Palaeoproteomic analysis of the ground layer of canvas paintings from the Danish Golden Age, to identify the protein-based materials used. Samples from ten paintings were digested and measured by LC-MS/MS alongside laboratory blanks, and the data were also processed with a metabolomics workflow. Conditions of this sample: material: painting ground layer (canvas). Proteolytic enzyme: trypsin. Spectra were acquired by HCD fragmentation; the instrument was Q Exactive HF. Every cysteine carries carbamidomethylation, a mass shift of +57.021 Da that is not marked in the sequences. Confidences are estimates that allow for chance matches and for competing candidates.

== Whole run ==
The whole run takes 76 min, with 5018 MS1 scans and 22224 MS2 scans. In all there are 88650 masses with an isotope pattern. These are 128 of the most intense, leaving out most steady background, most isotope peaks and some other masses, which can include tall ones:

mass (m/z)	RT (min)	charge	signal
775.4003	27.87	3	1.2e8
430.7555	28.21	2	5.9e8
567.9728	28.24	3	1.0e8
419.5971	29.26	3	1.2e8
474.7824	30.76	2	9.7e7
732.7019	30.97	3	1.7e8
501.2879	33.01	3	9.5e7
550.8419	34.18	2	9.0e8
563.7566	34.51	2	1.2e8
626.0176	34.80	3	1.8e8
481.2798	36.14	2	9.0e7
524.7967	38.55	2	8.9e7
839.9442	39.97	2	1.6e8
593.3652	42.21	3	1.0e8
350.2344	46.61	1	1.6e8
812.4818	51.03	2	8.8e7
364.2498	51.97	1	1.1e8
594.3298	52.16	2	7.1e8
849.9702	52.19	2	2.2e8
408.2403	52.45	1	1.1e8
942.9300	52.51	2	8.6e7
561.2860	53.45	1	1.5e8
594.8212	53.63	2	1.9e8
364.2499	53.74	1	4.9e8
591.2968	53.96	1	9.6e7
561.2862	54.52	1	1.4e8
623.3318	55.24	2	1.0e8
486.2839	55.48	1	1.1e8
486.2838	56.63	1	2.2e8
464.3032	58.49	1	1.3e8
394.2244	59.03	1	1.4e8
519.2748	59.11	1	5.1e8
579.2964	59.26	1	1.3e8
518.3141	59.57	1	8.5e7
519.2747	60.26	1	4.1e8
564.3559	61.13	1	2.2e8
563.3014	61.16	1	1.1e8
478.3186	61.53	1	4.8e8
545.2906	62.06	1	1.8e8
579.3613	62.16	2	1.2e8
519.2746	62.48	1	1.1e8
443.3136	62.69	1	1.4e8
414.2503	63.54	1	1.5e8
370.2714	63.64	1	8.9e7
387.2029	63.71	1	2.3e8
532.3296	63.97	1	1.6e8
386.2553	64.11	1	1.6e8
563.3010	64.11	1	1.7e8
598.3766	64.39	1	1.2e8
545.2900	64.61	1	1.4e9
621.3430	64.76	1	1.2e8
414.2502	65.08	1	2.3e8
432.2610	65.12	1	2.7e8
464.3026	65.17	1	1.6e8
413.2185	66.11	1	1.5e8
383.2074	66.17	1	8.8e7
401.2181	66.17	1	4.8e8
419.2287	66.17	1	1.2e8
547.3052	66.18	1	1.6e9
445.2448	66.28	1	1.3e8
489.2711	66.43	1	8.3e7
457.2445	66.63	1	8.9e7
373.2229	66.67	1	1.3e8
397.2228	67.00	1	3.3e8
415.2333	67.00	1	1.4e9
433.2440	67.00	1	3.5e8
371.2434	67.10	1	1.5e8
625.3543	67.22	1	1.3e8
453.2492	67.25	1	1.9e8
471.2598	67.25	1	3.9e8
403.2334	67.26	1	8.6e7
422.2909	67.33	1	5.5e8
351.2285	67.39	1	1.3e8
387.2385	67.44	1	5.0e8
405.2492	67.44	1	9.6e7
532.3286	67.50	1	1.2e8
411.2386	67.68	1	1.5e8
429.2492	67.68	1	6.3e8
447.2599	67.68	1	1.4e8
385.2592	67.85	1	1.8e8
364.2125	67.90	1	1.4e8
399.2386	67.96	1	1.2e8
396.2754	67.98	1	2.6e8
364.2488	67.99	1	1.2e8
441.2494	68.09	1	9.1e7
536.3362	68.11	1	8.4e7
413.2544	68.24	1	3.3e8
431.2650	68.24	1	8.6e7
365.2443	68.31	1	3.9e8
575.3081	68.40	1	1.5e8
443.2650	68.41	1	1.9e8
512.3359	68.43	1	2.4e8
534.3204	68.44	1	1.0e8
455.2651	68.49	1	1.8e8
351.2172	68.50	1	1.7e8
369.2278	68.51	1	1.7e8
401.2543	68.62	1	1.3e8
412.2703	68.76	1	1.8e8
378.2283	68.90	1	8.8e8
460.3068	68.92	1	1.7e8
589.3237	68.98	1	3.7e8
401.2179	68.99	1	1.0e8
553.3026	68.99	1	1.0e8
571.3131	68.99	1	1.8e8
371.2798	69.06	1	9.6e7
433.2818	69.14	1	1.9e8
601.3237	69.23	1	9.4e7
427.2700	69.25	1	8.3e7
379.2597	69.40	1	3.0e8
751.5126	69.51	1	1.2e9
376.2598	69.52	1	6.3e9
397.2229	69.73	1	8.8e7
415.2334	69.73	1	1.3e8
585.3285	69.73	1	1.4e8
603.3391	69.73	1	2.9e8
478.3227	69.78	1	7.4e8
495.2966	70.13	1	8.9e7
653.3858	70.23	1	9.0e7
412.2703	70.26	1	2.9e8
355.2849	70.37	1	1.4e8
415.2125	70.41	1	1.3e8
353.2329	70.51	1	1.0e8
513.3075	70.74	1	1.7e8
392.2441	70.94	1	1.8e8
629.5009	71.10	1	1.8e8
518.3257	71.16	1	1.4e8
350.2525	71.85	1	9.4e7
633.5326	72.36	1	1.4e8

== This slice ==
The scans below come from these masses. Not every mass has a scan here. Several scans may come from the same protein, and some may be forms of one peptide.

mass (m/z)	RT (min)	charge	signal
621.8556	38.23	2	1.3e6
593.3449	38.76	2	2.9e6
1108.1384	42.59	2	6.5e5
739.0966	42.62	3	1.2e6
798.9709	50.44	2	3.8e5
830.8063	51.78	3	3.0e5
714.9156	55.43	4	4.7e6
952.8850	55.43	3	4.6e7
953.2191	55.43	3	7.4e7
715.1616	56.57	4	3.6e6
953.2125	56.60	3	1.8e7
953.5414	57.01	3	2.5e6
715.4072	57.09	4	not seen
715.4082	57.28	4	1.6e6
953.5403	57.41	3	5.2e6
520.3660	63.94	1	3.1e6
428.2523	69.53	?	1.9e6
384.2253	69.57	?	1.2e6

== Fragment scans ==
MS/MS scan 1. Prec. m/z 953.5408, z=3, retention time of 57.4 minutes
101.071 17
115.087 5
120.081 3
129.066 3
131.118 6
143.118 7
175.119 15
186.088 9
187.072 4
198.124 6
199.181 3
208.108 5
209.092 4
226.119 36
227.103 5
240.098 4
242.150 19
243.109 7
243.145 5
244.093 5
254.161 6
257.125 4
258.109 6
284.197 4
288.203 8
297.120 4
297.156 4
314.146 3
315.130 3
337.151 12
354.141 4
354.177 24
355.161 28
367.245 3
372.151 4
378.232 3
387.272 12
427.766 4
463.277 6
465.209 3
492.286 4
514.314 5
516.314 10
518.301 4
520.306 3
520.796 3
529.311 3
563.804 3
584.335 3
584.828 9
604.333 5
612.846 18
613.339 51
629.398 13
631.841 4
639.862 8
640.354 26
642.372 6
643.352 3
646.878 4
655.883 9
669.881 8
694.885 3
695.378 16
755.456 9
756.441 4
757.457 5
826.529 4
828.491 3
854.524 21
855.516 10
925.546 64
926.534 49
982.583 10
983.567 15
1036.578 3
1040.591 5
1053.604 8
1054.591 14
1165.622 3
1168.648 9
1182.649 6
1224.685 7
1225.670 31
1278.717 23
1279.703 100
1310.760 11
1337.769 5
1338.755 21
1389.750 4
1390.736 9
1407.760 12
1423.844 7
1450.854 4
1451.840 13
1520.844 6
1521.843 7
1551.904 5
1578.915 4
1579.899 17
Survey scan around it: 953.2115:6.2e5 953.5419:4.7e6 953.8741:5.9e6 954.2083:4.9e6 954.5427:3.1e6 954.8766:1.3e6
Assignment: RPLFQLVQ[+0.9840]GQGIIQPQQ[+0.9840]PAQLEVIR (75%); alternatively RPLFQLVQ[+0.9840]GQGIIQPQ[+0.9840]QPAQLEVIR (25%)
Same sequence; the site is what is uncertain.
From: Gamma-gliadin (R9XWC4, Triticum aestivum)
Ion assignments, assuming the first: {"175.119": "y1 +R", "288.203": "y2 +I", "387.272": "y3 +V", "516.314": "y4 +E", "629.398": "y5 +L", "757.457": "y6 +Q", "828.491": "y7 +A", "925.546": "y8 +P", "463.277": "y8++", "1054.591": "y9 +Q[+0.9840]", "1182.649": "y10 +Q", "1279.703": "y11 +P", "640.354": "y11++", "1407.760": "y12 +Q", "1520.844": "y13 +I", "254.161": "b2 +RP", "367.245": "b3 +L", "514.314": "b4 +F", "642.372": "b5 +Q", "755.456": "b6 +L", "378.232": "b6++", "854.524": "b7 +V", "427.766": "b7++", "983.567": "b8 +Q[+0.9840]", "492.286": "b8++", "1040.591": "b9 +G", "520.796": "b9++", "1168.648": "b10 +Q", "584.828": "b10++", "1225.670": "b11 +G", "613.339": "b11++", "1338.755": "b12 +I", "669.881": "b12++", "1451.840": "b13 +I", "1579.899": "b14 +Q", "1036.578": "y9-H2O", "1165.622": "y10-NH3", "631.841": "y11-NH3++", "1389.750": "y12-H2O", "1390.736": "y12-NH3", "695.378": "y12-H2O++", "604.333": "b11-H2O++", "826.529": "a7", "1310.760": "a12", "1423.844": "a13", "1551.904": "a14", "186.088": "int(GQ)", "187.072": "int(Q[+0.9840]G)", "198.124": "int(QP-CO)", "226.119": "int(QP)", "227.103": "int(Q[+0.9840]P)", "242.150": "int(QL)", "243.109": "int(GQG)", "258.109": "int(QQ[+0.9840])", "284.197": "int(GII)", "297.156": "int(PAQ)", "315.130": "int(Q[+0.9840]GQ)", "354.177": "int(QPQ)", "355.161": "int(PQQ[+0.9840])", "372.151": "int(Q[+0.9840]GQG)", "101.071": "Q immonium", "120.081": "F immonium", "1521.843": "y13 13C"}

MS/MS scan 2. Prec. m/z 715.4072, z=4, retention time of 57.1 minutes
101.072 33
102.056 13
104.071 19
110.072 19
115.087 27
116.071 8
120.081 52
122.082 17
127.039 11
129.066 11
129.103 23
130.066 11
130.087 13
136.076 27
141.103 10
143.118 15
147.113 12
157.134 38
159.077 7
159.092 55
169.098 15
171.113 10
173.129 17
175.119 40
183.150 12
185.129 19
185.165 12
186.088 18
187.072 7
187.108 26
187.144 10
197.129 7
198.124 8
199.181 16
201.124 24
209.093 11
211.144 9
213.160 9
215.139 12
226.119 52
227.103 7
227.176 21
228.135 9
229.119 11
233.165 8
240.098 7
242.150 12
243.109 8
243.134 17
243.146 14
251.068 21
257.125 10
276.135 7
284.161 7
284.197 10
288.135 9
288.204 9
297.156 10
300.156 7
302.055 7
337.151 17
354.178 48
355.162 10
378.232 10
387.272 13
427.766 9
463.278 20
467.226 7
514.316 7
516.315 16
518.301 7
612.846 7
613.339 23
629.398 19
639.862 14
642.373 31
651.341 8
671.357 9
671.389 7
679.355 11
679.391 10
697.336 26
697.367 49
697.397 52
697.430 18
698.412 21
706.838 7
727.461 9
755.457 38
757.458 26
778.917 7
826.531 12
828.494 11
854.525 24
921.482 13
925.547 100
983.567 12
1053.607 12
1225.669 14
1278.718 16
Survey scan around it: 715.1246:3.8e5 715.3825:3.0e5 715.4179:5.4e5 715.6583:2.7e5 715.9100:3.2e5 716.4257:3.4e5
Assignment: RPLFQLVQ[+0.9840]GQGIIQ[+0.9840]PQQPAQLEVIR (75%); alternatively RPLFQLVQGQ[+0.9840]GIIQ[+0.9840]PQQPAQLEVIR (10%); alternatively RPLFQLVQ[+0.9840]GQGIIQPQQPAQLEVIR as its M+1 isotope (10%)
From: Gamma-gliadin (R9XWC4, Triticum aestivum)
Ion assignments, assuming the first: {"175.119": "y1 +R", "288.204": "y2 +I", "387.272": "y3 +V", "516.315": "y4 +E", "629.398": "y5 +L", "757.458": "y6 +Q", "828.494": "y7 +A", "925.547": "y8 +P", "463.278": "y8++", "1053.607": "y9 +Q", "1278.718": "y11 +PQ", "639.862": "y11++", "514.316": "b4", "642.373": "b5 +Q", "755.457": "b6 +L", "378.232": "b6++", "854.525": "b7 +V", "427.766": "b7++", "983.567": "b8 +Q[+0.9840]", "1225.669": "b11 +GQG", "613.339": "b11++", "518.301": "y9-H2O++", "727.461": "a6", "826.531": "a7", "243.109": "int(GQG)", "284.197": "int(GII)", "297.156": "int(QPA)", "354.178": "int(PQQ)", "355.162": "int(Q[+0.9840]PQ)", "101.072": "Q immonium", "102.056": "E immonium", "120.081": "F immonium"}

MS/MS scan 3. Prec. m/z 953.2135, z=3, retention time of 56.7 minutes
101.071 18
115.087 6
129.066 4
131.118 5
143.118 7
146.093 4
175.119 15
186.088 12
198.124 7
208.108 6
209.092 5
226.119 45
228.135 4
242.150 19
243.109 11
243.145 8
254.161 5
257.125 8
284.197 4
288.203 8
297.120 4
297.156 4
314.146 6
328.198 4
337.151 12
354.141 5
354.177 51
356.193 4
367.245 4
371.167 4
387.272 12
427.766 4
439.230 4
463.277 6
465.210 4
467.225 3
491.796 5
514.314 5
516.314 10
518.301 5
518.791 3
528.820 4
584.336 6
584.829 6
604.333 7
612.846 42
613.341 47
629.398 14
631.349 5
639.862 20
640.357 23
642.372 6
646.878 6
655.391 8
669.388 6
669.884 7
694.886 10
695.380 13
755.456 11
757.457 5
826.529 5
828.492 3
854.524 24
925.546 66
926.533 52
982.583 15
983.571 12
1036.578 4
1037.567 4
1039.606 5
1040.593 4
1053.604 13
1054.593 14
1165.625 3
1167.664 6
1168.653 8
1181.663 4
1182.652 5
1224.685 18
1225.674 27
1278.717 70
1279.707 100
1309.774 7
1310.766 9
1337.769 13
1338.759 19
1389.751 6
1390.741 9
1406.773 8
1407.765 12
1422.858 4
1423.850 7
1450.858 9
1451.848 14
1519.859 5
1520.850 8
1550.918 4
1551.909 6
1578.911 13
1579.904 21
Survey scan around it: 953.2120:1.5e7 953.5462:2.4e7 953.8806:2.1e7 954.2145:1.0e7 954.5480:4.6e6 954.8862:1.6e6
Assignment: RPLFQLVQGQGIIQPQQ[+0.9840]PAQLEVIR (60%); alternatively RPLFQLVQGQGIIQPQ[+0.9840]QPAQLEVIR (25%); alternatively RPLFQLVQGQGIIQ[+0.9840]PQQPAQLEVIR (10%)
Same sequence; the site is what is uncertain.
From: Gamma-gliadin (R9XWC4, Triticum aestivum)
Ion assignments, assuming the first: {"175.119": "y1 +R", "288.203": "y2 +I", "387.272": "y3 +V", "516.314": "y4 +E", "629.398": "y5 +L", "757.457": "y6 +Q", "828.492": "y7 +A", "925.546": "y8 +P", "463.277": "y8++", "1054.593": "y9 +Q[+0.9840]", "1182.652": "y10 +Q", "1279.707": "y11 +P", "640.357": "y11++", "1407.765": "y12 +Q", "1520.850": "y13 +I", "254.161": "b2 +RP", "367.245": "b3 +L", "514.314": "b4 +F", "642.372": "b5 +Q", "755.456": "b6 +L", "854.524": "b7 +V", "427.766": "b7++", "982.583": "b8 +Q", "491.796": "b8++", "1039.606": "b9 +G", "1167.664": "b10 +Q", "584.336": "b10++", "1224.685": "b11 +G", "612.846": "b11++", "1337.769": "b12 +I", "669.388": "b12++", "1450.858": "b13 +I", "1578.911": "b14 +Q", "1036.578": "y9-H2O", "1037.567": "y9-NH3", "518.791": "y9-H2O++", "1165.625": "y10-NH3", "631.349": "y11-H2O++", "1389.751": "y12-H2O", "1390.741": "y12-NH3", "695.380": "y12-H2O++", "604.333": "b11-NH3++", "826.529": "a7", "1309.774": "a12", "1422.858": "a13", "1550.918": "a14", "186.088": "int(QG)", "198.124": "int(QP-CO)", "226.119": "int(QP)", "228.135": "int(VQ)", "242.150": "int(QL)", "243.109": "int(GQG)", "284.197": "int(GII)", "297.156": "int(PAQ)", "314.146": "int(QGQ)", "354.177": "int(QPQ)", "356.193": "int(GQGI)", "371.167": "int(QGQG)", "101.071": "Q immonium", "669.884": "b12++ 13C", "1423.850": "a13 13C", "1551.909": "a14 13C", "1579.904": "b14 13C"}

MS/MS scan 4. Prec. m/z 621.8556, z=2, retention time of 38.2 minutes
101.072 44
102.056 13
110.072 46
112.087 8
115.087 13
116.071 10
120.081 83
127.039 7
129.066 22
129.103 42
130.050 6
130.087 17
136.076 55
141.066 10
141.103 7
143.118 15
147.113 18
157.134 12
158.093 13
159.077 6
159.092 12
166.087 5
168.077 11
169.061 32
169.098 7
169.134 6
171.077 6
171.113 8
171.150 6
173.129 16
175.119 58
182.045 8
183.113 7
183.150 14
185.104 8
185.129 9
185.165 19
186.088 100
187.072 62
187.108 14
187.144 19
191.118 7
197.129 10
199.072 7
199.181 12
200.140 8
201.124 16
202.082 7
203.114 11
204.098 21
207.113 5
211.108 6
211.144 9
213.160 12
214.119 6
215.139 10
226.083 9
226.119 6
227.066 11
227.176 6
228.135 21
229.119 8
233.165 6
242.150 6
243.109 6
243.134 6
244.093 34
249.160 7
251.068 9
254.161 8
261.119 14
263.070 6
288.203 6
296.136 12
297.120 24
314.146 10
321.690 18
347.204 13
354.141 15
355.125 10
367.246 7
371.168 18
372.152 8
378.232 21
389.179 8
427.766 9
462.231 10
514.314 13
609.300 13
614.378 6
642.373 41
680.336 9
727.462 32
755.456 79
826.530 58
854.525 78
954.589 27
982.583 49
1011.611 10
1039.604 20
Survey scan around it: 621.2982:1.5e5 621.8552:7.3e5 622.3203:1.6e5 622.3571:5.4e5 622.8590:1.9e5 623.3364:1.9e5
Assignment: RPLFQLVQGQG (99%)
From: Gamma-gliadin (R9XWC4, Triticum aestivum)
Ion assignments: {"204.098": "y2 +QG", "261.119": "y3 +G", "389.179": "y4 +Q", "254.161": "b2 +RP", "367.246": "b3 +L", "514.314": "b4 +F", "642.373": "b5 +Q", "321.690": "b5++", "755.456": "b6 +L", "378.232": "b6++", "854.525": "b7 +V", "427.766": "b7++", "982.583": "b8 +Q", "1039.604": "b9 +G", "186.088": "y2-H2O", "187.072": "y2-NH3", "243.109": "y3-H2O", "244.093": "y3-NH3", "371.168": "y4-H2O", "372.152": "y4-NH3", "614.378": "a5", "727.462": "a6", "826.530": "a7", "954.589": "a8", "1011.611": "a9", "314.146": "int(QGQ)", "101.072": "Q immonium", "112.087": "R-NH3 immonium", "120.081": "F immonium"}

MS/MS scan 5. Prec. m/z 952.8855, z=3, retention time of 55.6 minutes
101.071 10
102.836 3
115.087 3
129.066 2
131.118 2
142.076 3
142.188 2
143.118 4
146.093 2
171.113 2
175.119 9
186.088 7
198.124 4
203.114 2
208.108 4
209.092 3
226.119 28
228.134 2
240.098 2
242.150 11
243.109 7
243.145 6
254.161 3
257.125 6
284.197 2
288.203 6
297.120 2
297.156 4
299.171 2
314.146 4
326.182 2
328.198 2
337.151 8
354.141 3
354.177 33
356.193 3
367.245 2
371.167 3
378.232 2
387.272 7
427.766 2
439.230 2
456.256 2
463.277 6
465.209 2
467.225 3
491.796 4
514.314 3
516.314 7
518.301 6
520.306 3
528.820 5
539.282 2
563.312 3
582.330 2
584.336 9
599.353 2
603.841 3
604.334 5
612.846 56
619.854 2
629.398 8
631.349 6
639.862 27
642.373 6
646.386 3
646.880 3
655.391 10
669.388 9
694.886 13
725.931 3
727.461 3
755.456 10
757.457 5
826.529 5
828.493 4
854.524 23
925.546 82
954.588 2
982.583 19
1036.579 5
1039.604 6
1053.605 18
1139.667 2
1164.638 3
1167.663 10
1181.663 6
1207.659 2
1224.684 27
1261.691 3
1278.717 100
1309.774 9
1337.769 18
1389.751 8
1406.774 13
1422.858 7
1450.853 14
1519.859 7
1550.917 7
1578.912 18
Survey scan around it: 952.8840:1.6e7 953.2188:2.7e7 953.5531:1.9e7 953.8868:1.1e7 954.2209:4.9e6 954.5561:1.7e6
Compared with scan 4, this peptide measures about 1613.94 Da heavier. The peaks in common include scan 4's b4, b5, b6, b6++, b7, b7++, b8 and b9.
Assignment: RPLFQLVQGQGIIQPQQPAQLEVIR (99%)
From: Gamma-gliadin (R9XWC4, Triticum aestivum)
Ion assignments: {"175.119": "y1 +R", "288.203": "y2 +I", "387.272": "y3 +V", "516.314": "y4 +E", "629.398": "y5 +L", "757.457": "y6 +Q", "828.493": "y7 +A", "925.546": "y8 +P", "463.277": "y8++", "1053.605": "y9 +Q", "1181.663": "y10 +Q", "1278.717": "y11 +P", "639.862": "y11++", "1406.774": "y12 +Q", "1519.859": "y13 +I", "254.161": "b2 +RP", "367.245": "b3 +L", "514.314": "b4 +F", "642.373": "b5 +Q", "755.456": "b6 +L", "378.232": "b6++", "854.524": "b7 +V", "427.766": "b7++", "982.583": "b8 +Q", "491.796": "b8++", "1039.604": "b9 +G", "520.306": "b9++", "1167.663": "b10 +Q", "584.336": "b10++", "1224.684": "b11 +G", "612.846": "b11++", "1337.769": "b12 +I", "669.388": "b12++", "1450.853": "b13 +I", "725.931": "b13++", "1578.912": "b14 +Q", "1036.579": "y9-NH3", "518.301": "y9-H2O++", "1164.638": "y10-NH3", "582.330": "y10-H2O++", "1261.691": "y11-NH3", "631.349": "y11-NH3++", "1389.751": "y12-NH3", "694.886": "y12-H2O++", "1207.659": "b11-NH3", "603.841": "b11-H2O++", "604.334": "b11-NH3++", "727.461": "a6", "826.529": "a7", "954.588": "a8", "1139.667": "a10", "1309.774": "a12", "1422.858": "a13", "1550.917": "a14", "143.118": "int(GI-CO)", "171.113": "int(GI)", "186.088": "int(QG)", "198.124": "int(QP-CO)", "226.119": "int(QP)", "228.134": "int(VQ)", "242.150": "int(QL)", "243.109": "int(GQG)", "257.125": "int(QQ)", "284.197": "int(GII)", "297.156": "int(QPA)", "299.171": "int(QGI)", "314.146": "int(QGQ)", "354.177": "int(QPQ)", "356.193": "int(GQGI)", "371.167": "int(QGQG)", "539.282": "int(PAQLE)", "599.353": "int(PLFQL)", "101.071": "Q immonium"}

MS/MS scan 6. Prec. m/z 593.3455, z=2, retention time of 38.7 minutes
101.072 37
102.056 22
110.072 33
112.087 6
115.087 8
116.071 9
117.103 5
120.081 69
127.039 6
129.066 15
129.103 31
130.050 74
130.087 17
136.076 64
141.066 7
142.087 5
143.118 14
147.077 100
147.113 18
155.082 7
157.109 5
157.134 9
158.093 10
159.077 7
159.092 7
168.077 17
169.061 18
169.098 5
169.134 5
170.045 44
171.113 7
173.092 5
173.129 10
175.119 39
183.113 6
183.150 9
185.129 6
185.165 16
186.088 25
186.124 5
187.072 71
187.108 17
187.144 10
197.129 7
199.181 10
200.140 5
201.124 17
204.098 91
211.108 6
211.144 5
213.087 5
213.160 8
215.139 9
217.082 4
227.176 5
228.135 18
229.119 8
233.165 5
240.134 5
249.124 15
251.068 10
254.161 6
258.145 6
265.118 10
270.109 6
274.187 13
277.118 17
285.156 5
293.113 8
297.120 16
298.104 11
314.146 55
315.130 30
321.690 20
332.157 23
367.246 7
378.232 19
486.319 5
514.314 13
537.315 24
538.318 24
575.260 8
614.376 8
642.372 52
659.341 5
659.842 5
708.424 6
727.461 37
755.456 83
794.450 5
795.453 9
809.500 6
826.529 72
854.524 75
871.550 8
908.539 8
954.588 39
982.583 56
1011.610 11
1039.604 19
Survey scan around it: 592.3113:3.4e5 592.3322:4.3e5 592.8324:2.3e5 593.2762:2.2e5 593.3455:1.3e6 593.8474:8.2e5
Against scan 4, this peptide measures about 57.02 Da lighter. Recurring here: scan 4's b4, b5, b5++, b6, b6++, b7, b8 and b9. Moved by the same mass: that scan's y2 to 147.077 (y1 here), y3 to 204.098 (y2 here), y4 to 332.157 (y3 here).
Assignment: RPLFQLVQGQ (80%); alternatively RPLFQIVQGQ (15%)
Leucine and isoleucine cannot be told apart here.
From: Gamma-gliadin (R9XWC4, Triticum aestivum)
Ion assignments, assuming the first: {"147.077": "y1 +Q", "204.098": "y2 +G", "332.157": "y3 +Q", "254.161": "b2 +RP", "367.246": "b3 +L", "514.314": "b4 +F", "642.372": "b5 +Q", "321.690": "b5++", "755.456": "b6 +L", "378.232": "b6++", "854.524": "b7 +V", "982.583": "b8 +Q", "1039.604": "b9 +G", "129.066": "y1-H2O", "130.050": "y1-NH3", "186.088": "y2-H2O", "187.072": "y2-NH3", "314.146": "y3-H2O", "315.130": "y3-NH3", "486.319": "a4", "614.376": "a5", "727.461": "a6", "826.529": "a7", "954.588": "a8", "1011.610": "a9", "183.150": "int(PL-CO)", "185.165": "int(LV-CO)", "200.140": "int(VQ-CO)", "211.144": "int(PL)", "213.160": "int(LV)", "228.135": "int(VQ)", "285.156": "int(VQG)", "101.072": "Q immonium", "112.087": "R-NH3 immonium", "120.081": "F immonium"}

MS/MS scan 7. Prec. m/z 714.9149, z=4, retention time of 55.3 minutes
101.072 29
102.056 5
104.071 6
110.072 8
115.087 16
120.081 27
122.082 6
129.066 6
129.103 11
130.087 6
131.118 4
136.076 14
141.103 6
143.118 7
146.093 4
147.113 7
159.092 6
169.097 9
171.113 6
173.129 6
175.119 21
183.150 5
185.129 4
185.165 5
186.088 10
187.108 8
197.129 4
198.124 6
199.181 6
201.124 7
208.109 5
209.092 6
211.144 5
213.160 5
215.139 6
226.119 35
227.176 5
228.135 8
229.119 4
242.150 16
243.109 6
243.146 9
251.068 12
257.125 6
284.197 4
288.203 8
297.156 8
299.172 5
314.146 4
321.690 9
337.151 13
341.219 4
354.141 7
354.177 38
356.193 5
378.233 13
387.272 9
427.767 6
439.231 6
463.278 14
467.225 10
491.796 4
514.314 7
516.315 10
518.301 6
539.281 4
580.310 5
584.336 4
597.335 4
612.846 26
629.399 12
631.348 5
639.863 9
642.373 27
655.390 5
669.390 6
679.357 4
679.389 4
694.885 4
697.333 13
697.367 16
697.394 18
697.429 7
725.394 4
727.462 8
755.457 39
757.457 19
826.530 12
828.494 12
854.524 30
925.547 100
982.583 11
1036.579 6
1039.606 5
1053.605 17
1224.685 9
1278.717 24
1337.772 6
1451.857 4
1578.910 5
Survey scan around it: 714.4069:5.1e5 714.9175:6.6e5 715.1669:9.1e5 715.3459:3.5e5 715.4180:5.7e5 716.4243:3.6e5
Same neutral mass as scan 5, at another charge and at about the same time. Recurring here: scan 5's y5, y6, y7, y8, y8++, y9, y11 and y11++.
Assignment: RPLFQLVQGQGIIQPQQPAQLEVIR (99%)
From: Gamma-gliadin (R9XWC4, Triticum aestivum)
Ion assignments: {"175.119": "y1 +R", "288.203": "y2 +I", "387.272": "y3 +V", "516.315": "y4 +E", "629.399": "y5 +L", "757.457": "y6 +Q", "828.494": "y7 +A", "925.547": "y8 +P", "463.278": "y8++", "1053.605": "y9 +Q", "1278.717": "y11 +PQ", "639.863": "y11++", "514.314": "b4", "642.373": "b5 +Q", "321.690": "b5++", "755.457": "b6 +L", "378.233": "b6++", "854.524": "b7 +V", "427.767": "b7++", "982.583": "b8 +Q", "491.796": "b8++", "1039.606": "b9 +G", "584.336": "b10++ +Q", "1224.685": "b11 +G", "612.846": "b11++", "1337.772": "b12 +I", "669.390": "b12++", "1578.910": "b14 +IQ", "1036.579": "y9-NH3", "518.301": "y9-H2O++", "631.348": "y11-NH3++", "694.885": "y12-H2O++", "727.462": "a6", "826.530": "a7", "141.103": "int(PA-CO)", "143.118": "int(GI-CO)", "169.097": "int(PA)", "171.113": "int(GI)", "183.150": "int(PL-CO)", "185.165": "int(LV-CO)", "186.088": "int(QG)", "198.124": "int(QP-CO)", "199.181": "int(II-CO)", "201.124": "int(EV-CO)", "211.144": "int(PL)", "213.160": "int(LV)", "226.119": "int(QP)", "227.176": "int(II)", "228.135": "int(VQ)", "229.119": "int(EV)", "242.150": "int(QL)", "243.109": "int(GQG)", "257.125": "int(QQ)", "284.197": "int(GII)", "297.156": "int(QPA)", "299.172": "int(QGI)", "314.146": "int(QGQ)", "341.219": "int(QLV)", "354.177": "int(QPQ)", "356.193": "int(GQGI)", "539.281": "int(PAQLE)", "101.072": "Q immonium", "102.056": "E immonium", "120.081": "F immonium"}

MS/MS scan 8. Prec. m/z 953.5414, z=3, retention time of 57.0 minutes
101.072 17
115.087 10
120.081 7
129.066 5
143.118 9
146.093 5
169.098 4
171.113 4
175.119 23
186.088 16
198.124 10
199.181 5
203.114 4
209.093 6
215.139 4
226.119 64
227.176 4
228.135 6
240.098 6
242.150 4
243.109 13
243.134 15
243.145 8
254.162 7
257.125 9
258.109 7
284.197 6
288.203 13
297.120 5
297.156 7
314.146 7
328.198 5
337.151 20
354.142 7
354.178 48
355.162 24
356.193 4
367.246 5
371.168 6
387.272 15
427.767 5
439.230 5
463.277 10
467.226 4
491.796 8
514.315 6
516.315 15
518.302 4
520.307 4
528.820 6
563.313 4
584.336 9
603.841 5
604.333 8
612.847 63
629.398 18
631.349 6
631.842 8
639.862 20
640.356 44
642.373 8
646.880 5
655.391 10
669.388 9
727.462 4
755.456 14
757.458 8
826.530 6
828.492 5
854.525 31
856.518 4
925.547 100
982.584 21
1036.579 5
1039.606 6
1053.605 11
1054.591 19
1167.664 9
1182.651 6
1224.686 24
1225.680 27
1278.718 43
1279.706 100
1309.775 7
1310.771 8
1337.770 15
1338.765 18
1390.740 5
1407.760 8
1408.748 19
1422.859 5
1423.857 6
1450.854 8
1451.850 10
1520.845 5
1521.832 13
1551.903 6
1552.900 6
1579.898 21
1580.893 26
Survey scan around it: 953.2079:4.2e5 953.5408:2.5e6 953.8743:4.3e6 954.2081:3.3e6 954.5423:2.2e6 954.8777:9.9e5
Compared with scan 5, the neutral mass is about 1.97 Da heavier. Recurring here: scan 5's y2, y3, y4, y5, y6, y7, y8 and y8++. Moved by the same mass: that scan's y12 to 1408.748, y13 to 1521.832.
Assignment: RPLFQLVQGQGIIQ[+0.9840]PQQ[+0.9840]PAQLEVIR (65%); alternatively RPLFQLVQGQGIIQ[+0.9840]PQ[+0.9840]QPAQLEVIR (30%)
Same sequence; the site is what is uncertain.
From: Gamma-gliadin (R9XWC4, Triticum aestivum)
Ion assignments, assuming the first: {"175.119": "y1 +R", "288.203": "y2 +I", "387.272": "y3 +V", "516.315": "y4 +E", "629.398": "y5 +L", "757.458": "y6 +Q", "828.492": "y7 +A", "925.547": "y8 +P", "463.277": "y8++", "1054.591": "y9 +Q[+0.9840]", "1182.651": "y10 +Q", "1279.706": "y11 +P", "640.356": "y11++", "1408.748": "y12 +Q[+0.9840]", "1521.832": "y13 +I", "254.162": "b2 +RP", "367.246": "b3 +L", "514.315": "b4 +F", "642.373": "b5 +Q", "755.456": "b6 +L", "854.525": "b7 +V", "427.767": "b7++", "982.584": "b8 +Q", "491.796": "b8++", "1039.606": "b9 +G", "520.307": "b9++", "1167.664": "b10 +Q", "584.336": "b10++", "1224.686": "b11 +G", "612.847": "b11++", "1337.770": "b12 +I", "669.388": "b12++", "1450.854": "b13 +I", "1579.898": "b14 +Q[+0.9840]", "1036.579": "y9-H2O", "631.349": "y11-H2O++", "631.842": "y11-NH3++", "1390.740": "y12-H2O", "603.841": "b11-H2O++", "604.333": "b11-NH3++", "727.462": "a6", "826.530": "a7", "1309.775": "a12", "1422.859": "a13", "1551.903": "a14", "143.118": "int(GI-CO)", "169.098": "int(PA)", "171.113": "int(GI)", "186.088": "int(QG)", "198.124": "int(PQ-CO)", "199.181": "int(II-CO)", "215.139": "int(IQ[+0.9840]-CO)", "226.119": "int(PQ)", "227.176": "int(II)", "228.135": "int(VQ)", "242.150": "int(QL)", "243.109": "int(GQG)", "243.134": "int(IQ[+0.9840])", "258.109": "int(QQ[+0.9840])", "284.197": "int(GII)", "297.156": "int(PAQ)", "314.146": "int(QGQ)", "355.162": "int(Q[+0.9840]PQ)", "356.193": "int(GQGI)", "371.168": "int(QGQG)", "101.072": "Q immonium", "120.081": "F immonium", "1225.680": "b11 13C", "1310.771": "a12 13C", "1338.765": "b12 13C", "1423.857": "a13 13C", "1451.850": "b13 13C", "1552.900": "a14 13C", "1580.893": "b14 13C"}

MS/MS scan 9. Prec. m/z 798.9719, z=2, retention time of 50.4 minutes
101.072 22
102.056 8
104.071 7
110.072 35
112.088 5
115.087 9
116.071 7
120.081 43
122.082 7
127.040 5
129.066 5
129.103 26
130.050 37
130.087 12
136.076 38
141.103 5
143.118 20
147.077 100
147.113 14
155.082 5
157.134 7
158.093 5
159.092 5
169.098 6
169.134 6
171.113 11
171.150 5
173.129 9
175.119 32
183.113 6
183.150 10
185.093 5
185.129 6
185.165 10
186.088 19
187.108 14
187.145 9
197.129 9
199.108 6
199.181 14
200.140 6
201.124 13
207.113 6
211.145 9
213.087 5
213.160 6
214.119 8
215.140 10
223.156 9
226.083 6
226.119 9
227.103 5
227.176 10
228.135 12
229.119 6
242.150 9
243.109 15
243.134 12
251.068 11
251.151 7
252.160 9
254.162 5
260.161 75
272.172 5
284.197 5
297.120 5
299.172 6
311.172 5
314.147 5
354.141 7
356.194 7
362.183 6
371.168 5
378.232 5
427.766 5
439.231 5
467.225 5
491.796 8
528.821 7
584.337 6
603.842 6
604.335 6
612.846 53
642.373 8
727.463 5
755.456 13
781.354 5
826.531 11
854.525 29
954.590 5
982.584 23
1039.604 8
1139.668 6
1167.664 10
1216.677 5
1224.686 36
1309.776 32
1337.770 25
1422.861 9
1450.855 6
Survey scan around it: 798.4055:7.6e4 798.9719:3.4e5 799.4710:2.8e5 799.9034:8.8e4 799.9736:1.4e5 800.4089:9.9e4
Relative to scan 4, this peptide measures about 354.23 Da heavier. Recurring here: scan 4's b2, b5, b6, b7, b7++, b8 and b9.
Assignment: RPLFQLVQGQGIIQ (99%)
From: Gamma-gliadin (R9XWC4, Triticum aestivum)
Ion assignments: {"147.077": "y1 +Q", "260.161": "y2 +I", "254.162": "b2 +RP", "642.373": "b5 +LFQ", "755.456": "b6 +L", "854.525": "b7 +V", "427.766": "b7++", "982.584": "b8 +Q", "491.796": "b8++", "1039.604": "b9 +G", "1167.664": "b10 +Q", "584.337": "b10++", "1224.686": "b11 +G", "612.846": "b11++", "1337.770": "b12 +I", "1450.855": "b13 +I", "129.066": "y1-H2O", "130.050": "y1-NH3", "242.150": "y2-H2O", "243.134": "y2-NH3", "603.842": "b11-H2O++", "604.335": "b11-NH3++", "727.463": "a6", "826.531": "a7", "954.590": "a8", "1139.668": "a10", "1309.776": "a12", "1422.861": "a13", "143.118": "int(GI-CO)", "158.093": "int(QG-CO)", "171.113": "int(GI)", "183.150": "int(PL-CO)", "185.165": "int(LV-CO)", "186.088": "int(QG)", "199.181": "int(II-CO)", "200.140": "int(VQ-CO)", "211.145": "int(PL)", "213.160": "int(LV)", "227.176": "int(II)", "228.135": "int(VQ)", "243.109": "int(GQG)", "284.197": "int(GII)", "299.172": "int(QGI)", "314.147": "int(QGQ)", "356.194": "int(GQGI)", "371.168": "int(QGQG)", "101.072": "Q immonium", "112.088": "R-NH3 immonium", "120.081": "F immonium"}

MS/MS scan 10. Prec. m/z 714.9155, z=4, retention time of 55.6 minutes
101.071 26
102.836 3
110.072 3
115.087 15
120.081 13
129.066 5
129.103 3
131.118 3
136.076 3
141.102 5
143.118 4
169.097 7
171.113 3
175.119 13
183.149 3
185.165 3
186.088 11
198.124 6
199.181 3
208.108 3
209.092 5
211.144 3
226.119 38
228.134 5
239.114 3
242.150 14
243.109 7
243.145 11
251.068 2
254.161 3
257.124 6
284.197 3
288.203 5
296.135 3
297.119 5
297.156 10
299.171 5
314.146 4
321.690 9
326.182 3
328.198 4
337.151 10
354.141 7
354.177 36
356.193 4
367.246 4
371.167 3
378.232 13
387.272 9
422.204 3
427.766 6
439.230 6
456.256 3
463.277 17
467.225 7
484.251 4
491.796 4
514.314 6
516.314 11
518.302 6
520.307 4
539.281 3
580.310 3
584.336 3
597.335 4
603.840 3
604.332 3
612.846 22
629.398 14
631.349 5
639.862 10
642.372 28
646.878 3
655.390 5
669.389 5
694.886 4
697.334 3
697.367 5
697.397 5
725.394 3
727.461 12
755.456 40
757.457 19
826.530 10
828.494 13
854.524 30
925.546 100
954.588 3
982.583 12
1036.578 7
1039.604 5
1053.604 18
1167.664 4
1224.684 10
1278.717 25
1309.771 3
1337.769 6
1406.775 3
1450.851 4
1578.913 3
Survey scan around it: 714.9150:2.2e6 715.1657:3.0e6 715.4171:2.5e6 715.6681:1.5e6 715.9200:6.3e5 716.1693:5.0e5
Same neutral mass as scan 5, at another charge and at about the same time. Shared peaks include scan 5's y6, y7, y8, y8++, y9, y11, y11++ and y12.
Assignment: RPLFQLVQGQGIIQPQQPAQLEVIR (99%)
From: Gamma-gliadin (R9XWC4, Triticum aestivum)
Ion assignments: {"175.119": "y1 +R", "288.203": "y2 +I", "387.272": "y3 +V", "516.314": "y4 +E", "629.398": "y5 +L", "757.457": "y6 +Q", "828.494": "y7 +A", "925.546": "y8 +P", "463.277": "y8++", "1053.604": "y9 +Q", "1278.717": "y11 +PQ", "639.862": "y11++", "1406.775": "y12 +Q", "254.161": "b2 +RP", "367.246": "b3 +L", "514.314": "b4 +F", "642.372": "b5 +Q", "321.690": "b5++", "755.456": "b6 +L", "378.232": "b6++", "854.524": "b7 +V", "427.766": "b7++", "982.583": "b8 +Q", "491.796": "b8++", "1039.604": "b9 +G", "520.307": "b9++", "1167.664": "b10 +Q", "584.336": "b10++", "1224.684": "b11 +G", "612.846": "b11++", "1337.769": "b12 +I", "669.389": "b12++", "1450.851": "b13 +I", "1578.913": "b14 +Q", "1036.578": "y9-NH3", "518.302": "y9-H2O++", "631.349": "y11-NH3++", "694.886": "y12-H2O++", "603.840": "b11-H2O++", "604.332": "b11-NH3++", "727.461": "a6", "826.530": "a7", "954.588": "a8", "1309.771": "a12", "141.102": "int(PA-CO)", "143.118": "int(GI-CO)", "169.097": "int(PA)", "171.113": "int(GI)", "183.149": "int(PL-CO)", "186.088": "int(QG)", "198.124": "int(QP-CO)", "211.144": "int(PL)", "226.119": "int(QP)", "228.134": "int(VQ)", "242.150": "int(QL)", "243.109": "int(GQG)", "257.124": "int(QQ)", "284.197": "int(GII)", "297.156": "int(QPA)", "299.171": "int(QGI)", "314.146": "int(QGQ)", "354.177": "int(QPQ)", "356.193": "int(GQGI)", "371.167": "int(QGQG)", "539.281": "int(PAQLE)", "101.071": "Q immonium", "120.081": "F immonium"}

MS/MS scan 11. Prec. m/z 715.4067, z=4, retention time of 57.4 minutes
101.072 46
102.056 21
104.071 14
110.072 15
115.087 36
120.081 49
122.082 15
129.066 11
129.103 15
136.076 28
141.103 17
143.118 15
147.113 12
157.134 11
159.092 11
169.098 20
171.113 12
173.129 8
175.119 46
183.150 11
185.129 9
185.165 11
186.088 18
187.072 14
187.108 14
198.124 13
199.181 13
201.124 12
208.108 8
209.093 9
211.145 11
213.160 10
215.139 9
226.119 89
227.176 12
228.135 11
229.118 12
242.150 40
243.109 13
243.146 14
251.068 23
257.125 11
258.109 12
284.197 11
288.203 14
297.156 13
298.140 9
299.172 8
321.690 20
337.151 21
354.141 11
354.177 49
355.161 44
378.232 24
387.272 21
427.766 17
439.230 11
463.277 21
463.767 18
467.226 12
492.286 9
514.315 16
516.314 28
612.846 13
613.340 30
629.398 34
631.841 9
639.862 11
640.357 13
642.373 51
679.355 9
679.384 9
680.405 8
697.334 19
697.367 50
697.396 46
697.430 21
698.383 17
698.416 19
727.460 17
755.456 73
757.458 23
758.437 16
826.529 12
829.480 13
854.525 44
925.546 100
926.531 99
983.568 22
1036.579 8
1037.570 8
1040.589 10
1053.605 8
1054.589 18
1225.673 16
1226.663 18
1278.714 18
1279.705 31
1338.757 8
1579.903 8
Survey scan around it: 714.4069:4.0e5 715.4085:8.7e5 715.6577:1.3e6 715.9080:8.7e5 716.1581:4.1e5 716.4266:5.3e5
Against scan 5, the neutral mass is about 1.96 Da heavier. Shared peaks include scan 5's b6++, b7, b7++, y1, y2, y3, y4 and y5.
Assignment: RPLFQLVQ[+0.9840]GQGIIQPQQPAQ[+0.9840]LEVIR (85%); alternatively RPLFQLVQ[+0.9840]GQGIIQPQQ[+0.9840]PAQLEVIR (5%)
Same sequence; the site is what is uncertain.
From: Gamma-gliadin (R9XWC4, Triticum aestivum)
Ion assignments, assuming the first: {"175.119": "y1 +R", "288.203": "y2 +I", "387.272": "y3 +V", "516.314": "y4 +E", "629.398": "y5 +L", "758.437": "y6 +Q[+0.9840]", "829.480": "y7 +A", "926.531": "y8 +P", "463.767": "y8++", "1054.589": "y9 +Q", "1279.705": "y11 +PQ", "640.357": "y11++", "514.315": "b4", "642.373": "b5 +Q", "321.690": "b5++", "755.456": "b6 +L", "378.232": "b6++", "854.525": "b7 +V", "427.766": "b7++", "983.568": "b8 +Q[+0.9840]", "492.286": "b8++", "1040.589": "b9 +G", "1225.673": "b11 +QG", "613.340": "b11++", "1338.757": "b12 +I", "1579.903": "b14 +IQ", "1036.579": "y9-H2O", "1037.570": "y9-NH3", "631.841": "y11-NH3++", "727.460": "a6", "826.529": "a7", "243.109": "int(GQG)", "284.197": "int(GII)", "297.156": "int(QPA)", "298.140": "int(PAQ[+0.9840])", "299.172": "int(QGI)", "354.177": "int(QPQ)", "101.072": "Q immonium", "102.056": "E immonium", "120.081": "F immonium"}

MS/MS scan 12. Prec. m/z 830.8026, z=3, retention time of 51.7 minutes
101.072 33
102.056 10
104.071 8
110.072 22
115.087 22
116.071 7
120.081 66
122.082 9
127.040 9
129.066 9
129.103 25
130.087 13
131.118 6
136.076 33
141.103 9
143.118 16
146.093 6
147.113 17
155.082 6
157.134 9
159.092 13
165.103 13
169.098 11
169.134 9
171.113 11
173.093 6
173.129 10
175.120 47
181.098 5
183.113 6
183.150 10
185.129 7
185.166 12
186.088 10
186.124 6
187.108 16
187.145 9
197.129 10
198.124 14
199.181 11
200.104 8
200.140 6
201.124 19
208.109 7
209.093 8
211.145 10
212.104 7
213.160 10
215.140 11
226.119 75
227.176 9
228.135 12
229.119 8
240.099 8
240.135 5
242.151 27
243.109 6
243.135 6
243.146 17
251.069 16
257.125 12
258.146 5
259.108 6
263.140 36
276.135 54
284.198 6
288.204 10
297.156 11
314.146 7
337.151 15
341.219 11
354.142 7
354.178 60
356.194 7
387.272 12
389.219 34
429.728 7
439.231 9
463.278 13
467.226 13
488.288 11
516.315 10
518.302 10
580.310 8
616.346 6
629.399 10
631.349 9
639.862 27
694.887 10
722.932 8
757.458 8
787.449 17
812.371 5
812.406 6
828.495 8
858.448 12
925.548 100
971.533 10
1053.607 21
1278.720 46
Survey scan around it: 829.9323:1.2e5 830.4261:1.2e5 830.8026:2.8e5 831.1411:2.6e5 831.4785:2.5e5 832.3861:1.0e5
Against scan 7, this peptide measures about 366.24 Da lighter. Shared peaks include that scan's y5, y6, y7, y8, y8++, y9, y11 and y11++. Moved by the same mass: that scan's b5 to 276.135 (b2 here), b6 to 389.219 (b3 here), b7 to 488.288 (b4 here), b8 to 616.346 (b5 here), b11 to 858.448 (b8 here).
Assignment: FQLVQGQGIIQPQQPAQLEVIR (99%)
From: Gamma-gliadin (R9XWC4, Triticum aestivum)
Ion assignments: {"175.120": "y1 +R", "288.204": "y2 +I", "387.272": "y3 +V", "516.315": "y4 +E", "629.399": "y5 +L", "757.458": "y6 +Q", "828.495": "y7 +A", "925.548": "y8 +P", "463.278": "y8++", "1053.607": "y9 +Q", "1278.720": "y11 +PQ", "639.862": "y11++", "276.135": "b2 +FQ", "389.219": "b3 +L", "488.288": "b4 +V", "616.346": "b5 +Q", "858.448": "b8 +GQG", "971.533": "b9 +I", "518.302": "y9-H2O++", "631.349": "y11-NH3++", "694.887": "y12-H2O++", "259.108": "b2-NH3", "243.109": "int(GQG)", "284.198": "int(GII)", "297.156": "int(QPA)", "314.146": "int(QGQ)", "341.219": "int(QLV)", "354.178": "int(QPQ)", "356.194": "int(GQGI)", "101.072": "Q immonium", "102.056": "E immonium", "120.081": "F immonium"}

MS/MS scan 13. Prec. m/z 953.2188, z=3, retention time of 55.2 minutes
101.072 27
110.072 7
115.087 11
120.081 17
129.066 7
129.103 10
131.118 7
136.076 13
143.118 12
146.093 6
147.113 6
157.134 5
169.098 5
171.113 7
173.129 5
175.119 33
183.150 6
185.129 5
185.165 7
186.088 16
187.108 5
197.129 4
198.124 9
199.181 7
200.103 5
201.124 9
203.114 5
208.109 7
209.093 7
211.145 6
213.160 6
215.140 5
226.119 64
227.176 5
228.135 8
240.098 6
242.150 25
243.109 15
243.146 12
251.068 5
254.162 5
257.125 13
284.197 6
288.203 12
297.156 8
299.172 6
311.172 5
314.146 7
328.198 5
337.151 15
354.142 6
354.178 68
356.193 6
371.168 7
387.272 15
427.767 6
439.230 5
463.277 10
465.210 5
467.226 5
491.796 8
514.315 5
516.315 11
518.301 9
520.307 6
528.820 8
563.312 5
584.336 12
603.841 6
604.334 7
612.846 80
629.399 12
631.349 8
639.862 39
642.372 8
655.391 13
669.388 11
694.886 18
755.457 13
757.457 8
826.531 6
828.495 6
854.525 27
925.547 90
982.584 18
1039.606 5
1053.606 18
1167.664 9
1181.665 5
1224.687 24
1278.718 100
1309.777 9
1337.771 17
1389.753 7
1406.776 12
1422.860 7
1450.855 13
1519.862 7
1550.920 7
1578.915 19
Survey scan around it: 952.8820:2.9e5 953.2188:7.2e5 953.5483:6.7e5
Assignment: RPLFQLVQGQGIIQPQQPAQLEVIR as its M+1 isotope (99%)
From: Gamma-gliadin (R9XWC4, Triticum aestivum)
Ion assignments: {"175.119": "y1 +R", "288.203": "y2 +I", "387.272": "y3 +V", "516.315": "y4 +E", "629.399": "y5 +L", "757.457": "y6 +Q", "828.495": "y7 +A", "925.547": "y8 +P", "463.277": "y8++", "1053.606": "y9 +Q", "1181.665": "y10 +Q", "1278.718": "y11 +P", "639.862": "y11++", "1406.776": "y12 +Q", "1519.862": "y13 +I", "254.162": "b2 +RP", "514.315": "b4 +LF", "642.372": "b5 +Q", "755.457": "b6 +L", "854.525": "b7 +V", "427.767": "b7++", "982.584": "b8 +Q", "491.796": "b8++", "1039.606": "b9 +G", "520.307": "b9++", "1167.664": "b10 +Q", "584.336": "b10++", "1224.687": "b11 +G", "612.846": "b11++", "1337.771": "b12 +I", "669.388": "b12++", "1450.855": "b13 +I", "1578.915": "b14 +Q", "518.301": "y9-H2O++", "631.349": "y11-NH3++", "1389.753": "y12-NH3", "694.886": "y12-H2O++", "603.841": "b11-H2O++", "604.334": "b11-NH3++", "826.531": "a7", "1309.777": "a12", "1422.860": "a13", "1550.920": "a14", "143.118": "int(GI-CO)", "169.098": "int(PA)", "171.113": "int(GI)", "183.150": "int(PL-CO)", "185.165": "int(LV-CO)", "186.088": "int(QG)", "198.124": "int(QP-CO)", "199.181": "int(II-CO)", "200.103": "int(AQ)", "211.145": "int(PL)", "213.160": "int(LV)", "226.119": "int(QP)", "227.176": "int(II)", "228.135": "int(VQ)", "242.150": "int(QL)", "243.109": "int(GQG)", "257.125": "int(QQ)", "284.197": "int(GII)", "297.156": "int(QPA)", "299.172": "int(QGI)", "314.146": "int(QGQ)", "354.178": "int(QPQ)", "356.193": "int(GQGI)", "371.168": "int(QGQG)", "101.072": "Q immonium", "120.081": "F immonium"}

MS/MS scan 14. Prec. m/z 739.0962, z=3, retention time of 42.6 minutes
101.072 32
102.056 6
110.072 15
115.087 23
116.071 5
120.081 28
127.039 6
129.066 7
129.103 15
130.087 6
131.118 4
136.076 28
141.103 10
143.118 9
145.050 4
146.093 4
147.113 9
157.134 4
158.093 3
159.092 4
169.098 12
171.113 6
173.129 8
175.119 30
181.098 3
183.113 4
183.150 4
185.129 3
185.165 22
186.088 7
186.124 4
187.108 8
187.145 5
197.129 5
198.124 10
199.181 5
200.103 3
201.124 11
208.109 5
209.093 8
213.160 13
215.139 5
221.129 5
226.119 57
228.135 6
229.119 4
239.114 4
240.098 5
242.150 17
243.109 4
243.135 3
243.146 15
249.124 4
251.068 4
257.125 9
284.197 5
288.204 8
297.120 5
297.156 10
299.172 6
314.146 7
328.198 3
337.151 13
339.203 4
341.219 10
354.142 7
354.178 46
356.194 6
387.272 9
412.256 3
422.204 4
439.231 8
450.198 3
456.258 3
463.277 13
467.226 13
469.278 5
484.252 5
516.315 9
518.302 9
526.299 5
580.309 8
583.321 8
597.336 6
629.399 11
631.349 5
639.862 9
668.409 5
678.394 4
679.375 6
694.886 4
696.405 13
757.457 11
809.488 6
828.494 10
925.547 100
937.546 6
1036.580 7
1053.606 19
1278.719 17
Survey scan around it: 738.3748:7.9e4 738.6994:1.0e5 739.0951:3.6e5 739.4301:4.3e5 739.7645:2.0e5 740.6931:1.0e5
Relative to scan 12, this peptide measures about 275.12 Da lighter. Shared peaks include scan 12's y5, y6, y7, y8, y8++, y9, y11 and y11++. Shifted by that mass: scan 12's b5 to 341.219 (b3 here), b8 to 583.321 (b6 here), b9 to 696.405 (b7 here).
Assignment: LVQGQGIIQPQQPAQLEVIR (99%)
From: Gamma-gliadin (R9XWC4, Triticum aestivum)
Ion assignments: {"175.119": "y1 +R", "288.204": "y2 +I", "387.272": "y3 +V", "516.315": "y4 +E", "629.399": "y5 +L", "757.457": "y6 +Q", "828.494": "y7 +A", "925.547": "y8 +P", "463.277": "y8++", "1053.606": "y9 +Q", "1278.719": "y11 +PQ", "639.862": "y11++", "213.160": "b2 +LV", "341.219": "b3 +Q", "526.299": "b5 +GQ", "583.321": "b6 +G", "696.405": "b7 +I", "809.488": "b8 +I", "937.546": "b9 +Q", "158.093": "y1-NH3", "1036.580": "y9-NH3", "518.302": "y9-H2O++", "631.349": "y11-NH3++", "694.886": "y12-H2O++", "678.394": "b7-H2O", "679.375": "b7-NH3", "185.165": "a2", "668.409": "a7", "243.109": "int(GQG)", "284.197": "int(GII)", "297.156": "int(QPA)", "299.172": "int(QGI)", "314.146": "int(QGQ)", "339.203": "int(IQP)", "354.178": "int(QPQ)", "356.194": "int(GQGI)", "412.256": "int(QGII)", "101.072": "Q immonium", "102.056": "E immonium"}

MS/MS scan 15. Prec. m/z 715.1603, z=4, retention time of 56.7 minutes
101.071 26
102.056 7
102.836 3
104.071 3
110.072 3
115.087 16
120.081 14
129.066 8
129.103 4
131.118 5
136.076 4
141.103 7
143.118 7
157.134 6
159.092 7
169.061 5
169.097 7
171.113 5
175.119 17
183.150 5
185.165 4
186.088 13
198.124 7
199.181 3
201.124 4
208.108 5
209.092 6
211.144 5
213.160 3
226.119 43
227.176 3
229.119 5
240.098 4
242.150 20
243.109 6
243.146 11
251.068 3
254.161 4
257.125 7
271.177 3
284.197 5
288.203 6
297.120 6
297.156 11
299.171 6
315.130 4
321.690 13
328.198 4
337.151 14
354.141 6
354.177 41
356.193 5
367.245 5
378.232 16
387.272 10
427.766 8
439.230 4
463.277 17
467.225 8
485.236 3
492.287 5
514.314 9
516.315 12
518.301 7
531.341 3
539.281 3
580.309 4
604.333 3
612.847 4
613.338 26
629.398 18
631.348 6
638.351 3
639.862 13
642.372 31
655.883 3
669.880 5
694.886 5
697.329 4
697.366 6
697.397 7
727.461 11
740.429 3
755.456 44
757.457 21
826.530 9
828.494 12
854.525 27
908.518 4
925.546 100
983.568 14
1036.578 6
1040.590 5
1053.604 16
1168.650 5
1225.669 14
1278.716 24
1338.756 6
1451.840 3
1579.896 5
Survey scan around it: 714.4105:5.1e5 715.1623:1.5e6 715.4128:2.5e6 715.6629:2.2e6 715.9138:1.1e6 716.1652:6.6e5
Relative to scan 11, this peptide measures about 0.99 Da lighter. The peaks in common include that scan's b11++, b12, b14, y1, y2, y3, y4 and y5. Moved by the same mass, divided by the ion's charge: scan 11's y6 to 757.457, y7 to 828.494, y8 to 925.546, y8++ to 463.277, y9 to 1053.604.
Assignment: RPLFQLVQ[+0.9840]GQGIIQPQQPAQLEVIR (99%)
From: Gamma-gliadin (R9XWC4, Triticum aestivum)
Ion assignments: {"175.119": "y1 +R", "288.203": "y2 +I", "387.272": "y3 +V", "516.315": "y4 +E", "629.398": "y5 +L", "757.457": "y6 +Q", "828.494": "y7 +A", "925.546": "y8 +P", "463.277": "y8++", "1053.604": "y9 +Q", "1278.716": "y11 +PQ", "639.862": "y11++", "254.161": "b2 +RP", "367.245": "b3 +L", "514.314": "b4 +F", "642.372": "b5 +Q", "321.690": "b5++", "755.456": "b6 +L", "378.232": "b6++", "854.525": "b7 +V", "427.766": "b7++", "983.568": "b8 +Q[+0.9840]", "492.287": "b8++", "1040.590": "b9 +G", "1168.650": "b10 +Q", "1225.669": "b11 +G", "613.338": "b11++", "1338.756": "b12 +I", "669.880": "b12++", "1451.840": "b13 +I", "1579.896": "b14 +Q", "271.177": "y2-NH3", "740.429": "y6-NH3", "908.518": "y8-NH3", "1036.578": "y9-NH3", "518.301": "y9-H2O++", "631.348": "y11-NH3++", "694.886": "y12-H2O++", "604.333": "b11-H2O++", "727.461": "a6", "826.530": "a7", "141.103": "int(PA-CO)", "143.118": "int(GI-CO)", "169.097": "int(PA)", "171.113": "int(GI)", "183.150": "int(PL-CO)", "185.165": "int(LV-CO)", "186.088": "int(GQ)", "198.124": "int(QP-CO)", "199.181": "int(II-CO)", "201.124": "int(VQ[+0.9840]-CO)", "211.144": "int(PL)", "213.160": "int(LV)", "226.119": "int(QP)", "227.176": "int(II)", "229.119": "int(VQ[+0.9840])", "242.150": "int(QL)", "243.109": "int(GQG)", "257.125": "int(QQ)", "284.197": "int(GII)", "297.156": "int(QPA)", "299.171": "int(QGI)", "315.130": "int(Q[+0.9840]GQ)", "354.177": "int(QPQ)", "356.193": "int(GQGI)", "539.281": "int(PAQLE)", "638.351": "int(PAQLEV)", "101.071": "Q immonium", "102.056": "E immonium", "120.081": "F immonium"}

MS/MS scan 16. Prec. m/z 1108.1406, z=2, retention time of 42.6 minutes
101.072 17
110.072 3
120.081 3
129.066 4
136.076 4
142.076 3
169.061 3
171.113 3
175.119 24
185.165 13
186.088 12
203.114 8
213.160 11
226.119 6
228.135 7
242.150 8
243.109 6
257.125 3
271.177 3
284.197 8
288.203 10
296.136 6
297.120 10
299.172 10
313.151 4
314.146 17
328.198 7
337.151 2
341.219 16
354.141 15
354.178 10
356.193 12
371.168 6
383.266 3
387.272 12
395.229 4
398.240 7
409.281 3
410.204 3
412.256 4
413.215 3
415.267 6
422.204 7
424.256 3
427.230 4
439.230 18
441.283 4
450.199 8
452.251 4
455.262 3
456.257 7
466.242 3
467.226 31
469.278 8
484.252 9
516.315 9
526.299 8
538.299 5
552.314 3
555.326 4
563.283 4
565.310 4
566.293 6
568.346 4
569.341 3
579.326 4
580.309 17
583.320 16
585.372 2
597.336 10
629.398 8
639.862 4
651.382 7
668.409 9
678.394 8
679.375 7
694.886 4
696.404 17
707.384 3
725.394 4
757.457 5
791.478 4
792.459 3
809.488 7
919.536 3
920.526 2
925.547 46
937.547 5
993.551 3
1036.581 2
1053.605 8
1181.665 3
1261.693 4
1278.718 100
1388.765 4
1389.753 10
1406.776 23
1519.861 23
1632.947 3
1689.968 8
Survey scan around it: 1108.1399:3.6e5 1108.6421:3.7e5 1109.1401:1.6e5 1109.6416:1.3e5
The same neutral mass as scan 14, in a different charge state and at about the same time. Shared peaks include that scan's y3, y4, y5, y6, y8, y9, y11 and y11++.
Assignment: LVQGQGIIQPQQPAQLEVIR (99%)
From: Gamma-gliadin (R9XWC4, Triticum aestivum)
Ion assignments: {"175.119": "y1 +R", "288.203": "y2 +I", "387.272": "y3 +V", "516.315": "y4 +E", "629.398": "y5 +L", "757.457": "y6 +Q", "925.547": "y8 +PA", "1053.605": "y9 +Q", "1181.665": "y10 +Q", "1278.718": "y11 +P", "639.862": "y11++", "1406.776": "y12 +Q", "1519.861": "y13 +I", "1632.947": "y14 +I", "1689.968": "y15 +G", "213.160": "b2 +LV", "341.219": "b3 +Q", "398.240": "b4 +G", "526.299": "b5 +Q", "583.320": "b6 +G", "696.404": "b7 +I", "809.488": "b8 +I", "937.547": "b9 +Q", "271.177": "y2-NH3", "1036.581": "y9-NH3", "1261.693": "y11-NH3", "1388.765": "y12-H2O", "1389.753": "y12-NH3", "694.886": "y12-H2O++", "993.551": "y18-NH3++", "565.310": "b6-H2O", "566.293": "b6-NH3", "678.394": "b7-H2O", "679.375": "b7-NH3", "791.478": "b8-H2O", "792.459": "b8-NH3", "919.536": "b9-H2O", "920.526": "b9-NH3", "185.165": "a2", "555.326": "a6", "668.409": "a7", "171.113": "int(GI)", "186.088": "int(QG)", "226.119": "int(QP)", "228.135": "int(VQ)", "242.150": "int(IQ)", "243.109": "int(GQG)", "257.125": "int(QQ)", "284.197": "int(GII)", "299.172": "int(QGI)", "314.146": "int(QGQ)", "354.178": "int(QPQ)", "356.193": "int(GQGI)", "371.168": "int(QGQG)", "412.256": "int(QGII)", "413.215": "int(VQGQ)", "101.072": "Q immonium"}

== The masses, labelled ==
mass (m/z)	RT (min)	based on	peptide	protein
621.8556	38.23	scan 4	RPLFQLVQGQG	Gamma-gliadin (R9XWC4)
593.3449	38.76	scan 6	RPLFQLVQGQ (I or L uncertain)	Gamma-gliadin (R9XWC4)
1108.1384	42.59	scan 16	LVQGQGIIQPQQPAQLEVIR	Gamma-gliadin (R9XWC4)
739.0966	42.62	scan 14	LVQGQGIIQPQQPAQLEVIR	Gamma-gliadin (R9XWC4)
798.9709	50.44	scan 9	RPLFQLVQGQGIIQ	Gamma-gliadin (R9XWC4)
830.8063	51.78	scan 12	FQLVQGQGIIQPQQPAQLEVIR	Gamma-gliadin (R9XWC4)
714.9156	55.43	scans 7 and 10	RPLFQLVQGQGIIQPQQPAQLEVIR	Gamma-gliadin (R9XWC4)
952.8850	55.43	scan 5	RPLFQLVQGQGIIQPQQPAQLEVIR	Gamma-gliadin (R9XWC4)
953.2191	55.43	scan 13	RPLFQLVQGQGIIQPQQPAQLEVIR as its M+1 isotope	Gamma-gliadin (R9XWC4)
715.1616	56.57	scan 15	RPLFQLVQ[+0.9840]GQGIIQPQQPAQLEVIR	Gamma-gliadin (R9XWC4)
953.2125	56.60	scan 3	RPLFQLVQGQGIIQPQQ[+0.9840]PAQLEVIR (site uncertain)	Gamma-gliadin (R9XWC4)
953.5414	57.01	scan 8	RPLFQLVQGQGIIQ[+0.9840]PQQ[+0.9840]PAQLEVIR (site uncertain)	Gamma-gliadin (R9XWC4)
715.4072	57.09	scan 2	RPLFQLVQ[+0.9840]GQGIIQ[+0.9840]PQQPAQLEVIR (modification uncertain)	Gamma-gliadin (R9XWC4)
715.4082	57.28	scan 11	RPLFQLVQ[+0.9840]GQGIIQPQQPAQ[+0.9840]LEVIR (site uncertain)	Gamma-gliadin (R9XWC4)
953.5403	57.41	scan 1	RPLFQLVQ[+0.9840]GQGIIQPQQ[+0.9840]PAQLEVIR (site uncertain)	Gamma-gliadin (R9XWC4)
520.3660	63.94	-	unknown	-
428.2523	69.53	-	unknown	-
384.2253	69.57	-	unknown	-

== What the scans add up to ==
- Scans 1, 2, 3, 4, 5, 6, 7, 8, 9, 10, 11, 12, 13, 14, 15 and 16: 6 peptides of Gamma-gliadin (R9XWC4, Triticum aestivum). These scans cover residues 268-292 of its 328 residues.